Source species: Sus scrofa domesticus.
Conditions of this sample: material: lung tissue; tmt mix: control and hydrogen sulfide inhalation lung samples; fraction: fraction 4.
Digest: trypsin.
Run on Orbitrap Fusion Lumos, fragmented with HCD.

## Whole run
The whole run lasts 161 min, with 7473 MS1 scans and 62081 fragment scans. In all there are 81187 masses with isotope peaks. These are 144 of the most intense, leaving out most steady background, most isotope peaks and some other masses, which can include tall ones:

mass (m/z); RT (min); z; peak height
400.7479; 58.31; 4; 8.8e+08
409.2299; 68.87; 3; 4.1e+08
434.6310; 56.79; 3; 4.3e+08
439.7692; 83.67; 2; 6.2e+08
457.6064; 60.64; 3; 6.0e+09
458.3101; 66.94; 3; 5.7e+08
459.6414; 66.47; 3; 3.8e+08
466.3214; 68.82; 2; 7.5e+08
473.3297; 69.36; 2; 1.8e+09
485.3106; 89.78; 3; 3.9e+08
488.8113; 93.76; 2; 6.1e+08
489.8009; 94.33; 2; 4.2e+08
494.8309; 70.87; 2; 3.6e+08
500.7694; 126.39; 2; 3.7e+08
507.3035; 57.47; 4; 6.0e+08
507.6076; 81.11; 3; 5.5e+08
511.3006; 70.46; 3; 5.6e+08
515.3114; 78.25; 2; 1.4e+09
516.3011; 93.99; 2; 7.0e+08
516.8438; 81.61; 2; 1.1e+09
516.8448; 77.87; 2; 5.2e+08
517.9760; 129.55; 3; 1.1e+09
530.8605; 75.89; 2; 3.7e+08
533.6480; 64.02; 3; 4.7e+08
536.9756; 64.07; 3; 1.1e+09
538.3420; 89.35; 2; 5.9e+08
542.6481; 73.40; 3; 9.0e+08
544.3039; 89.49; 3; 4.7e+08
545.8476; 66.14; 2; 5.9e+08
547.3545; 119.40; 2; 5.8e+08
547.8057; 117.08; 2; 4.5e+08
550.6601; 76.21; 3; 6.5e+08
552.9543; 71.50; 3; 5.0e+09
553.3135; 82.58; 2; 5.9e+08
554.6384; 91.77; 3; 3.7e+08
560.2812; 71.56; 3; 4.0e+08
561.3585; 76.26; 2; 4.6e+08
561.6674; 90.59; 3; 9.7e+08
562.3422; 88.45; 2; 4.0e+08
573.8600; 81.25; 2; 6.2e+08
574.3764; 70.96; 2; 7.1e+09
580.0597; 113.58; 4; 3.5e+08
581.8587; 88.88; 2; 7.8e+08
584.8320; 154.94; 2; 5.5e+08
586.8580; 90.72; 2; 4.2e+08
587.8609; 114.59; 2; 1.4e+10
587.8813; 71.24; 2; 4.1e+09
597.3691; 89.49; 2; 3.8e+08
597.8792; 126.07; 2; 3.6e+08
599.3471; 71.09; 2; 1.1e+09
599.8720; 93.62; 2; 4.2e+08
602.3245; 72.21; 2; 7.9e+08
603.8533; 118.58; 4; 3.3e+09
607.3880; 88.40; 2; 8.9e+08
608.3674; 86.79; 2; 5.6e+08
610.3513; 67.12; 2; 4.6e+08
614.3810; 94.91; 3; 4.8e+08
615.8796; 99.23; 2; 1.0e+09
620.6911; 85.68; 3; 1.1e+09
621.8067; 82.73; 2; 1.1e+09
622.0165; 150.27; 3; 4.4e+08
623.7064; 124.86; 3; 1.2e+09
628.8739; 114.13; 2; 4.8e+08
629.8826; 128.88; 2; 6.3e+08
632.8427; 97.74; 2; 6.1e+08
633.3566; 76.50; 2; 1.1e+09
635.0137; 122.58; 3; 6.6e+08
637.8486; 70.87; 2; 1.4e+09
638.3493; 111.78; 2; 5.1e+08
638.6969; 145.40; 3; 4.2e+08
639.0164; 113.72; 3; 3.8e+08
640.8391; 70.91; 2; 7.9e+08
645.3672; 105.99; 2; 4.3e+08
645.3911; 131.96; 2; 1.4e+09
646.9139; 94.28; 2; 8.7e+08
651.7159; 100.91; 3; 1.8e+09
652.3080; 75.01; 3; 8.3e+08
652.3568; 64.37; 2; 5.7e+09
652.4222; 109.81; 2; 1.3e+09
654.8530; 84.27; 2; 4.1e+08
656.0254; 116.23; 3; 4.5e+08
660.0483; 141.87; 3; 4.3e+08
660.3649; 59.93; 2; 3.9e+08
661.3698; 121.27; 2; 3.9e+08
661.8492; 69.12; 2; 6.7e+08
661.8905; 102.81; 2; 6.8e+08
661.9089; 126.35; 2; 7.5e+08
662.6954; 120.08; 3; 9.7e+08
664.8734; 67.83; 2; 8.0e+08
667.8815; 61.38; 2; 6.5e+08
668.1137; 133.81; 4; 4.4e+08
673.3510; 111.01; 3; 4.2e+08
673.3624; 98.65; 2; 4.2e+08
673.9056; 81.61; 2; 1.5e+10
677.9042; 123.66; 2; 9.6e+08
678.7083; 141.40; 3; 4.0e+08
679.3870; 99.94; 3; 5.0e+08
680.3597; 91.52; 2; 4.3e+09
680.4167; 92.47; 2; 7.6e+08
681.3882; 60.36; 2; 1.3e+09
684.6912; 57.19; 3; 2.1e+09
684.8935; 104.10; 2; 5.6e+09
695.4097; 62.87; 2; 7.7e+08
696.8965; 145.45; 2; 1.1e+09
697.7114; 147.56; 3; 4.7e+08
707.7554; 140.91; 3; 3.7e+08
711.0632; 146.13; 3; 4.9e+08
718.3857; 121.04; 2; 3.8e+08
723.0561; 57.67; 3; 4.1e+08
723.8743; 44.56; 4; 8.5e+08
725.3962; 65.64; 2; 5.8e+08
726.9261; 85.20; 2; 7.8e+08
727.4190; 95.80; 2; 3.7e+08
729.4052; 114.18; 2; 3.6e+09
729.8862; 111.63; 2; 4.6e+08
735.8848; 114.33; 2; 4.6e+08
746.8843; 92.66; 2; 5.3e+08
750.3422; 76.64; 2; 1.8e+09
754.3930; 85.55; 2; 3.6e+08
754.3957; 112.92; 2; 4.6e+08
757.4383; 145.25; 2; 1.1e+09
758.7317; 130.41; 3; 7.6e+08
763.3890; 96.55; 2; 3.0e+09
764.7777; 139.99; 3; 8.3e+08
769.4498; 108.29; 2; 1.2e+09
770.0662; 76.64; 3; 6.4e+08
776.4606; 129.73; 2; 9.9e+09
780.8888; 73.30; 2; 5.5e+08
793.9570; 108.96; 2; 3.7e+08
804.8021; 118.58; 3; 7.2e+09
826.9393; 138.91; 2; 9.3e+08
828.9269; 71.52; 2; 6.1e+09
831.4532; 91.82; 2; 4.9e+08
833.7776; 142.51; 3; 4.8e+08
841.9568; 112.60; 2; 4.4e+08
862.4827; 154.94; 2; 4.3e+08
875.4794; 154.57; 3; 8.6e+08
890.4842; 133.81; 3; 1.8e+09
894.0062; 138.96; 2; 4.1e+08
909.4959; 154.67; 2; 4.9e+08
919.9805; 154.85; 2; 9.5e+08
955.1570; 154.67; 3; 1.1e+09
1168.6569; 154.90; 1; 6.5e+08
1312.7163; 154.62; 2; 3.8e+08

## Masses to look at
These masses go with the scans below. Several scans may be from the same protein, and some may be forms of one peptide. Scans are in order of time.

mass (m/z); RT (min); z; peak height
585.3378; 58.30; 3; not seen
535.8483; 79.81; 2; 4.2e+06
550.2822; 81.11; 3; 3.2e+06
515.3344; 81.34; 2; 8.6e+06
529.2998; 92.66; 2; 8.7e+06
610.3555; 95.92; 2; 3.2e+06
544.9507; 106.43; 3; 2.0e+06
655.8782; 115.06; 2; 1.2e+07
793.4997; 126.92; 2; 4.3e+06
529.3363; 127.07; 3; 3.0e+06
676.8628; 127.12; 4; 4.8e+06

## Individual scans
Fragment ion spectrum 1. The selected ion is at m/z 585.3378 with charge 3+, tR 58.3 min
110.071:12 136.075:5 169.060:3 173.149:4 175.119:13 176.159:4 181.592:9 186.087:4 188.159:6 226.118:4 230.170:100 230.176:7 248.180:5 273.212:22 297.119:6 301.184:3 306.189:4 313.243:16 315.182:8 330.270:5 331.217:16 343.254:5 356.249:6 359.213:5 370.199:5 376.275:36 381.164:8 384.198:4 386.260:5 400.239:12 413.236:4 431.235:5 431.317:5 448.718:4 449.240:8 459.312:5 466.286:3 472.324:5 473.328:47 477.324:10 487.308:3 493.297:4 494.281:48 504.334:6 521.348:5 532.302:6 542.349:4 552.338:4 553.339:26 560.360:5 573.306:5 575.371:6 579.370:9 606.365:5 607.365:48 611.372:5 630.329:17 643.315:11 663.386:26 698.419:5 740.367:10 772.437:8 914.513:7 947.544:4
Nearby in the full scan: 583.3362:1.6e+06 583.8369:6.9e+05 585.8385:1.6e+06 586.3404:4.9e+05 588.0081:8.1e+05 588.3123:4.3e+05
Interpreted peaks: no assignments
Candidates, best first: unknown

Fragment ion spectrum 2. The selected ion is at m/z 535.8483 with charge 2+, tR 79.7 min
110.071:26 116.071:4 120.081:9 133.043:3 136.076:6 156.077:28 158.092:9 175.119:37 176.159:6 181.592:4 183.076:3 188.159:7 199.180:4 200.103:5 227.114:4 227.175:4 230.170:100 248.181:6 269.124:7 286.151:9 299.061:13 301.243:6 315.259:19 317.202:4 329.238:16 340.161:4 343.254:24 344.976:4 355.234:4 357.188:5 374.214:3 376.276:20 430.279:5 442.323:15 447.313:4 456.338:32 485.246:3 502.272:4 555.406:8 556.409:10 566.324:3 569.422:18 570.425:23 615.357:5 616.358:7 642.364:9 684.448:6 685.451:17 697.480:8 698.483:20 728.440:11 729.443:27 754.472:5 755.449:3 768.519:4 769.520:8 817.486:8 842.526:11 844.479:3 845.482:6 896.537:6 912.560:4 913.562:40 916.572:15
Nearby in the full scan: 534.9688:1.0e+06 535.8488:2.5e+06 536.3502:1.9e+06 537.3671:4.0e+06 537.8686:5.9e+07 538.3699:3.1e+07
Interpreted peaks: 158.092 is y1-NH3, 175.119 is y1, 230.170 is cleaved tag, 286.151 is y2-NH3, 315.259 is a1, 343.254 is b1, 355.234 is LIQ internal, 357.188 is y3-NH3, 374.214 is y3, 456.338 is b2, 485.246 is y4-NH3, 502.272 is y4, 569.422 is b3, 615.357 is y5, 697.480 is b4, 728.440 is y6, 768.519 is b5
Candidates, best first:
1) (tmt)-ILIQAQR (0.65)
2) (tmt)-ILLQAQR (0.30)
These differ only by I and L, which have the same mass.
From: Signal transducer and activator of transcription 2 (STAT2, O02799)

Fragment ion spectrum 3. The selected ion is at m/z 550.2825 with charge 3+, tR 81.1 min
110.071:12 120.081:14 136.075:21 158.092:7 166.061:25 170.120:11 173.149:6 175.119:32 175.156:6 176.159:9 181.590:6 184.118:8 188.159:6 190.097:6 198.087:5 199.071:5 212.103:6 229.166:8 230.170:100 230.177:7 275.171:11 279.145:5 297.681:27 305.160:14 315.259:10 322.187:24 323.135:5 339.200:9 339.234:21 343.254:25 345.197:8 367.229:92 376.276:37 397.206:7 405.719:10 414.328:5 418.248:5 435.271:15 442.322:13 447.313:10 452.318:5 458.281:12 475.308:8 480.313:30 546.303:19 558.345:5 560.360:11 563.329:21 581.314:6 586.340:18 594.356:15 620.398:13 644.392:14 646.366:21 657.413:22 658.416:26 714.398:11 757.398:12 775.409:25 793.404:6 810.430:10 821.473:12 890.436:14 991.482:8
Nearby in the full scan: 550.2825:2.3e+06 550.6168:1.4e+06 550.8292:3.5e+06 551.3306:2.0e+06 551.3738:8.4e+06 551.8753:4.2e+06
Interpreted peaks: 110.071 is immonium H, 120.081 is immonium F, 158.092 is y1-NH3, 175.119 is y1, 184.118 is b1++, 230.170 is cleaved tag, 297.681 is b3++, 305.160 is y2-NH3, 322.187 is y2, 339.200 is b4-H2O++, 339.234 is a1, 367.229 is b1, 397.206 is b5-NH3++, 405.719 is b5++, 418.248 is y3-NH3, 435.271 is y3, 452.318 is a2, 480.313 is b2, 546.303 is y4-NH3, 563.329 is y4, 594.356 is b3, 646.366 is y5-CH4SO, 775.409 is y6-CH4SO, 793.404 is b5-NH3, 810.430 is b5, 890.436 is y7-CH4SO, 991.482 is y8-CH4SO
Candidates, best first:
1) (tmt)-HLNTDEM(ox)QIFR (0.99)
From: Signal transducer and activator of transcription 2 (STAT2, O02799)

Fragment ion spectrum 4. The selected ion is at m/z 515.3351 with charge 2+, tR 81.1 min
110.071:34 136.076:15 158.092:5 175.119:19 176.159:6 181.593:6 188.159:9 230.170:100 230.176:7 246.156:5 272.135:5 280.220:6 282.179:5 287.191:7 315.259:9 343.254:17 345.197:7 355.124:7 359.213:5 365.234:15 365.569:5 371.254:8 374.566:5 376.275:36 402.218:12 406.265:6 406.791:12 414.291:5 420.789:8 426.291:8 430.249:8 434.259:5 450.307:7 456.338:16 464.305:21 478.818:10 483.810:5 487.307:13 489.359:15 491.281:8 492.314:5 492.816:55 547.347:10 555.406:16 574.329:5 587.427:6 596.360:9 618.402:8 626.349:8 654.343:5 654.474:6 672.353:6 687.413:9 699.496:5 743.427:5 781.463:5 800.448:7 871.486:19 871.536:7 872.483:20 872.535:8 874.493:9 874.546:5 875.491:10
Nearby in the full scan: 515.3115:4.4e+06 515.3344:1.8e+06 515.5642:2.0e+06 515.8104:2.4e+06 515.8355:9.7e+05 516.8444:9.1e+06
Interpreted peaks: 158.092 is y1-NH3, 175.119 is y1, 230.170 is cleaved tag, 272.135 is y2-NH3, 315.259 is a1, 343.254 is b1, 456.338 is b2, 555.406 is b3, 574.329 is y5, 654.474 is b4, 687.413 is y6
Candidates, best first:
1) (tmt)-LIVVSNR (0.90)
From: Signal transducer and activator of transcription 2 (STAT2, O02799)

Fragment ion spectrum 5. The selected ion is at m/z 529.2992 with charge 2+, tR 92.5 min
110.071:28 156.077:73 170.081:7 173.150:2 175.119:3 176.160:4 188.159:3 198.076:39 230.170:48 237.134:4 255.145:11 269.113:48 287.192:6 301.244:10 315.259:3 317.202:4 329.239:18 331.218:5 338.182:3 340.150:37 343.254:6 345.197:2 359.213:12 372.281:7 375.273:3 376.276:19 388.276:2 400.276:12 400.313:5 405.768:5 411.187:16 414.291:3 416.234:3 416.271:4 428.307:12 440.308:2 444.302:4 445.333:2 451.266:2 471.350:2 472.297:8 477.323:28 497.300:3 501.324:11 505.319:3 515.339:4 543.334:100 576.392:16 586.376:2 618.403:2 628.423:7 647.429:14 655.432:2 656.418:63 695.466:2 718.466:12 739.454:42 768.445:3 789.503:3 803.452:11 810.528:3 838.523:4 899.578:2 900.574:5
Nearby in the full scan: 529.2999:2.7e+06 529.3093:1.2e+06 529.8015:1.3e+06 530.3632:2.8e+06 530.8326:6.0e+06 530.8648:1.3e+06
Interpreted peaks: 110.071 is immonium H, 156.077 is y1, 230.170 is cleaved tag, 237.134 is y2-H2O, 255.145 is y2, 301.244 is a1, 329.239 is b1, 338.182 is y3-CH4SO, 400.313 is a2, 428.307 is b2, 451.266 is y4-CH4SO, 497.300 is p-CH4SO++, 515.339 is a3, 543.334 is b3, 628.423 is a4, 656.418 is b4, 739.454 is b5-CH4SO, 803.452 is b5, 838.523 is b6-CH4SO
Candidates, best first:
1) (tmt)-VVDLM(ox)VH (0.99)
From: Glyceraldehyde-3-phosphate dehydrogenase (GAPDH, P00355)

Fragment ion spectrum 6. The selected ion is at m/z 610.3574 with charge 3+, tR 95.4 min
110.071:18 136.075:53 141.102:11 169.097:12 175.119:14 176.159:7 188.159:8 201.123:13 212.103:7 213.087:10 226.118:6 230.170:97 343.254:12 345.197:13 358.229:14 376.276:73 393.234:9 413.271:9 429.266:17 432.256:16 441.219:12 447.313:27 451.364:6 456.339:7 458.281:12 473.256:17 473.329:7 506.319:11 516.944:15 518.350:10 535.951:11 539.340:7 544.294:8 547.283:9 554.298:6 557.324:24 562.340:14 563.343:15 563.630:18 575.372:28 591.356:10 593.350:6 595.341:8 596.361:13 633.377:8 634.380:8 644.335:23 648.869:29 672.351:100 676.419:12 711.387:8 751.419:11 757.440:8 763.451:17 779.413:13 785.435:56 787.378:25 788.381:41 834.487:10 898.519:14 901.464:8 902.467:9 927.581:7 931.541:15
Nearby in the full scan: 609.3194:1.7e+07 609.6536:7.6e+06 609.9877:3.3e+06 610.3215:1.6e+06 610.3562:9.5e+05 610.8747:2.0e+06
Interpreted peaks: 230.170 is cleaved tag, 358.229 is b2, 376.276 is y1, 429.266 is b3, 447.313 is y2, 518.350 is y3, 557.324 is b4, 575.372 is y4, 672.351 is b5, 676.419 is y5, 757.440 is a6, 763.451 is y6, 785.435 is b6, 834.487 is y7, 898.519 is b7, 931.541 is y8
Candidates, best first:
1) (tmt)-GAAQN(deam)IIPASTGAAK(tmt) (0.99)
From: Glyceraldehyde-3-phosphate dehydrogenase (GAPDH, P00355)

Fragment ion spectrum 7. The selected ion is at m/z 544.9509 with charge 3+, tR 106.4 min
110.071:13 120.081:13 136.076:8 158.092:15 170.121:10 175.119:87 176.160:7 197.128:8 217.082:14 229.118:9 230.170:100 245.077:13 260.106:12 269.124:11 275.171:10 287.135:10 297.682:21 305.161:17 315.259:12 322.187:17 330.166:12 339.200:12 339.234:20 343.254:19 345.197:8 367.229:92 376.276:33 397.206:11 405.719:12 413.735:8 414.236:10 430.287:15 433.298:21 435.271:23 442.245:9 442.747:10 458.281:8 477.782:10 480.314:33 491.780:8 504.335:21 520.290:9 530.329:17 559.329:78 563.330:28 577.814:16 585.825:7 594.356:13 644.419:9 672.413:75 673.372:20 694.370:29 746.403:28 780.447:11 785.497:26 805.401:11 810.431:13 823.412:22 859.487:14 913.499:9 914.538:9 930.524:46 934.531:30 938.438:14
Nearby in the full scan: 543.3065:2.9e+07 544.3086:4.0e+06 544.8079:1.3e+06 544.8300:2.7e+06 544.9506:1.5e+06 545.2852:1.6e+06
Against scan 3, this peptide measures about 15.99 Da lighter. The peaks in common include that scan's b3, b3++, b5, b5++, y1, y2, y3 and y4.
Interpreted peaks: 110.071 is immonium H, 120.081 is immonium F, 158.092 is y1-NH3, 175.119 is y1, 230.170 is cleaved tag, 297.682 is b3++, 305.161 is y2-NH3, 322.187 is y2, 339.200 is b4-H2O++, 339.234 is a1, 367.229 is b1, 397.206 is b5-NH3++, 405.719 is b5++, 435.271 is y3, 480.314 is b2, 563.330 is y4, 594.356 is b3, 694.370 is y5, 805.401 is y6-H2O, 810.431 is b5, 823.412 is y6, 938.438 is y7
Candidates, best first:
1) (tmt)-HLNTDEMQIFR (0.99)
From: Signal transducer and activator of transcription 2 (STAT2, O02799)

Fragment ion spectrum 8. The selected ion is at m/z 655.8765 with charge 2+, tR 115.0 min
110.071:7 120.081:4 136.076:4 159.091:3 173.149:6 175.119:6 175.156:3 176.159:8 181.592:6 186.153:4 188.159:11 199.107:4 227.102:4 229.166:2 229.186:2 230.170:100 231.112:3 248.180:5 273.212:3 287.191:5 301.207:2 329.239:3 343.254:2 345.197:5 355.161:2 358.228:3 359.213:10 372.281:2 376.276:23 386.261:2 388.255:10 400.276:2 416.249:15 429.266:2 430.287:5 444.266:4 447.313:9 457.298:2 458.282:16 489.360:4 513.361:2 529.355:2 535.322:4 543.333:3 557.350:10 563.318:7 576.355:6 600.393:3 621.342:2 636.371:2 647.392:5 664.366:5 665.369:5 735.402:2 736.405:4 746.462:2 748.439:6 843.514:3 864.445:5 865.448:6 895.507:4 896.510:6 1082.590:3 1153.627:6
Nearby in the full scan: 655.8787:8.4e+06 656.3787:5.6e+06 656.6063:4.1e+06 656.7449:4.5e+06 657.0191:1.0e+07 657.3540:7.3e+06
Interpreted peaks: 120.081 is immonium F, 159.091 is immonium W, 230.170 is cleaved tag, 376.276 is y1, 388.255 is a1, 416.249 is b1, 430.287 is y2-NH3, 447.313 is y2, 535.322 is a2, 563.318 is b2, 576.355 is y3, 636.371 is a3, 647.392 is y4, 664.366 is b3, 735.402 is b4, 748.439 is y5, 864.445 is b5, 895.507 is y6
Candidates, best first:
1) (tmt)-WFTAEAK(tmt) (0.99)
From: Signal transducer and activator of transcription 2 (STAT2, O02799)

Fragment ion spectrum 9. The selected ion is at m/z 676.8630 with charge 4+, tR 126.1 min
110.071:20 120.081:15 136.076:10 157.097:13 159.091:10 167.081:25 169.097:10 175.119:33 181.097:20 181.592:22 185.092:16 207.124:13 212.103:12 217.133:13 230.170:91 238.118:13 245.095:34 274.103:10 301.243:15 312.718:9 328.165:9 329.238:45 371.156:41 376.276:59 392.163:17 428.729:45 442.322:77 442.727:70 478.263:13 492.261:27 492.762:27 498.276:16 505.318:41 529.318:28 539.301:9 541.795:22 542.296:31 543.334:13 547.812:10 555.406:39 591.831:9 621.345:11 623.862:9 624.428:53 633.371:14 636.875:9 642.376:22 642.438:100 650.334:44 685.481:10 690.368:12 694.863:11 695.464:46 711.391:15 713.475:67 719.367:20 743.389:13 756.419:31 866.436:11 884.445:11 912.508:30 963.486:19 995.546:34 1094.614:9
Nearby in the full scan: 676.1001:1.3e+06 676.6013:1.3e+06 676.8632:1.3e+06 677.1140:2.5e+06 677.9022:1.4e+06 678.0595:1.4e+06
Interpreted peaks: 110.071 is immonium H, 120.081 is immonium F, 230.170 is cleaved tag, 274.103 is SAD internal, 301.243 is a1, 329.238 is b1, 371.156 is PSAD internal, 376.276 is y1, 442.322 is b2, 505.318 is y2, 555.406 is b3, 624.428 is b4-H2O, 642.376 is y3, 642.438 is b4, 685.481 is a5, 695.464 is b5-H2O, 713.475 is b5, 756.419 is y4
Candidates, best first:
1) (tmt)-VIISAPSADAPMFVMGMNHEK(tmt) via the M+1 peak (0.90)
From: a variant or close relative of Glyceraldehyde-3-phosphate dehydrogenase (GAPDH, P00355)

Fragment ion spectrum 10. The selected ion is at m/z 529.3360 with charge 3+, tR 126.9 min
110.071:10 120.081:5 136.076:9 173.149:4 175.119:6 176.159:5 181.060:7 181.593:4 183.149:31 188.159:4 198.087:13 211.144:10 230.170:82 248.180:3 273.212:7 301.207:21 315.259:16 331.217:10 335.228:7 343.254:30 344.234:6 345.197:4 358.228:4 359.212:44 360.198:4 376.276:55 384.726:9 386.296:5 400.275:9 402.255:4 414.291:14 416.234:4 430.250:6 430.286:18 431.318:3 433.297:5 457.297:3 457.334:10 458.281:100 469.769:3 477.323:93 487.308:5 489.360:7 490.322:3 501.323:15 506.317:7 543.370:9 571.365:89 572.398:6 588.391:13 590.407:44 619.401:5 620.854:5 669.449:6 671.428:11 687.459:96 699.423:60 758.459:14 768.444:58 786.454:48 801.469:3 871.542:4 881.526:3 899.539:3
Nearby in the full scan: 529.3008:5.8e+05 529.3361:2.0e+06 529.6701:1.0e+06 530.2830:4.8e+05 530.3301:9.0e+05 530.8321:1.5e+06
Interpreted peaks: 183.149 is LP-CO internal, 211.144 is LP internal, 230.170 is cleaved tag, 331.217 is a1, 335.228 is y4-H2O++, 344.234 is y4++, 359.212 is b1, 376.276 is y1, 430.286 is a2, 458.281 is b2, 477.323 is y2, 543.370 is a3, 571.365 is b3, 572.398 is y3-H2O, 590.407 is y3, 669.449 is y4-H2O, 671.428 is a4, 687.459 is y4, 699.423 is b4, 758.459 is a5, 768.444 is b5-H2O, 786.454 is b5, 871.542 is a6, 881.526 is b6-H2O, 899.539 is b6
Candidates, best first:
1) (tmt)-EVLQSLPLTK(tmt) (0.99)
From: Signal transducer and activator of transcription 2 (STAT2, O02799)

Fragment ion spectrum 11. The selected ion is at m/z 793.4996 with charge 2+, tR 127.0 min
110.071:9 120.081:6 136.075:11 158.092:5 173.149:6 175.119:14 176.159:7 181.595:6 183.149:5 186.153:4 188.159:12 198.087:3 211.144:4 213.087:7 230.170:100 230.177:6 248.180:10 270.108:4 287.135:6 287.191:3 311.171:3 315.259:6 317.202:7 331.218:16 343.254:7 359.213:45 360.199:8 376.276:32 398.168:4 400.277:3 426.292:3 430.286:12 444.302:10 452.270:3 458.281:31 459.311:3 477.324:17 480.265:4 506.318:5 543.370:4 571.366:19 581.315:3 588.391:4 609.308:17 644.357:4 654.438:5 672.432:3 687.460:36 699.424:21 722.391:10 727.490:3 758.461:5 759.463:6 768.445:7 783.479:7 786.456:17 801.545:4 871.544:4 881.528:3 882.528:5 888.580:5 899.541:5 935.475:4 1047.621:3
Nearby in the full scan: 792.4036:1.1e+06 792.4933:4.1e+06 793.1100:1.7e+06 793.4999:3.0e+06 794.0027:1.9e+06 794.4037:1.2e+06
The same neutral mass as scan 10, in a different charge state and at about the same time. Recurring here: scan 10's b2, b3, b4, b5, b6, y1, y2 and y4.
Interpreted peaks: 183.149 is LP-CO internal, 211.144 is LP internal, 230.170 is cleaved tag, 331.218 is a1, 359.213 is b1, 376.276 is y1, 430.286 is a2, 458.281 is b2, 459.311 is y2-H2O, 477.324 is y2, 543.370 is a3, 571.366 is b3, 687.460 is y4, 699.424 is b4, 758.461 is a5, 768.445 is b5-H2O, 786.456 is b5, 871.544 is a6, 881.528 is b6-H2O, 899.541 is b6
Candidates, best first:
1) (tmt)-EVLQSLPLTK(tmt) (0.99)
From: Signal transducer and activator of transcription 2 (STAT2, O02799)

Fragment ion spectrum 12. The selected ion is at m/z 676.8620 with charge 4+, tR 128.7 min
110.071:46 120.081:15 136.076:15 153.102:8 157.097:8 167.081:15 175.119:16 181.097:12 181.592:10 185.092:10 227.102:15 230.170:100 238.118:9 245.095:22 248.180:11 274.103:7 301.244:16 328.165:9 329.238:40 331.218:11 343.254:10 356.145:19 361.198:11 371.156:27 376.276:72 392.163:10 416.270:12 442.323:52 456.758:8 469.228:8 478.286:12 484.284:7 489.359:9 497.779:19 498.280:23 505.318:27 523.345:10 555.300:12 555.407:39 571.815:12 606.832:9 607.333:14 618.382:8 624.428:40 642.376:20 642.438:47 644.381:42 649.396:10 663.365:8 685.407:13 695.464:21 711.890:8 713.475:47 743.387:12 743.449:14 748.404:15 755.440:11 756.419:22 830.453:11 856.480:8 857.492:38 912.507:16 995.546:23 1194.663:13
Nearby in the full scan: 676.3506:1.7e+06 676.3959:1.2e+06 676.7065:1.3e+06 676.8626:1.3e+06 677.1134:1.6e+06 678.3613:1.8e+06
Interpreted peaks: 110.071 is immonium H, 120.081 is immonium F, 230.170 is cleaved tag, 274.103 is SAD internal, 301.244 is a1, 329.238 is b1, 371.156 is PSAD internal, 376.276 is y1, 442.323 is b2, 505.318 is y2, 555.407 is b3, 624.428 is b4-H2O, 642.376 is y3, 642.438 is b4, 695.464 is b5-H2O, 713.475 is b5, 756.419 is y4
Candidates, best first:
1) (tmt)-VIISAPSADAPMFVMGMNHEK(tmt) via the M+1 peak (0.90)
From: a variant or close relative of Glyceraldehyde-3-phosphate dehydrogenase (GAPDH, P00355)

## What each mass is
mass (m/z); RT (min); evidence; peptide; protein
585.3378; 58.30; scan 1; unknown; -
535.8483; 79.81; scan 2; (tmt)-ILIQAQR (I or L uncertain); STAT2
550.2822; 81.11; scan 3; (tmt)-HLNTDEM(ox)QIFR; STAT2
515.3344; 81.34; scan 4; (tmt)-LIVVSNR; STAT2
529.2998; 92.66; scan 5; (tmt)-VVDLM(ox)VH; GAPDH
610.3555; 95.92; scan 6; (tmt)-GAAQN(deam)IIPASTGAAK(tmt); GAPDH
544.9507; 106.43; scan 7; (tmt)-HLNTDEMQIFR; STAT2
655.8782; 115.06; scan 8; (tmt)-WFTAEAK(tmt); STAT2
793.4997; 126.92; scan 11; (tmt)-EVLQSLPLTK(tmt); STAT2
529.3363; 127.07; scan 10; (tmt)-EVLQSLPLTK(tmt); STAT2
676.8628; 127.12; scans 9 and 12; (tmt)-VIISAPSADAPMFVMGMNHEK(tmt) via the M+1 peak; a variant or close relative of GAPDH

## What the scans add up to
- Scans 2, 3, 4, 7, 8, 10 and 11: 5 peptides of Signal transducer and activator of transcription 2 (STAT2, O02799). These scans cover residues 118-124, 261-267, 634-643, 695-701 and 809-819 of its 864 residues.
- Scans 5, 6, 9 and 12: 3 peptides of Glyceraldehyde-3-phosphate dehydrogenase (GAPDH, P00355) or of its close relatives.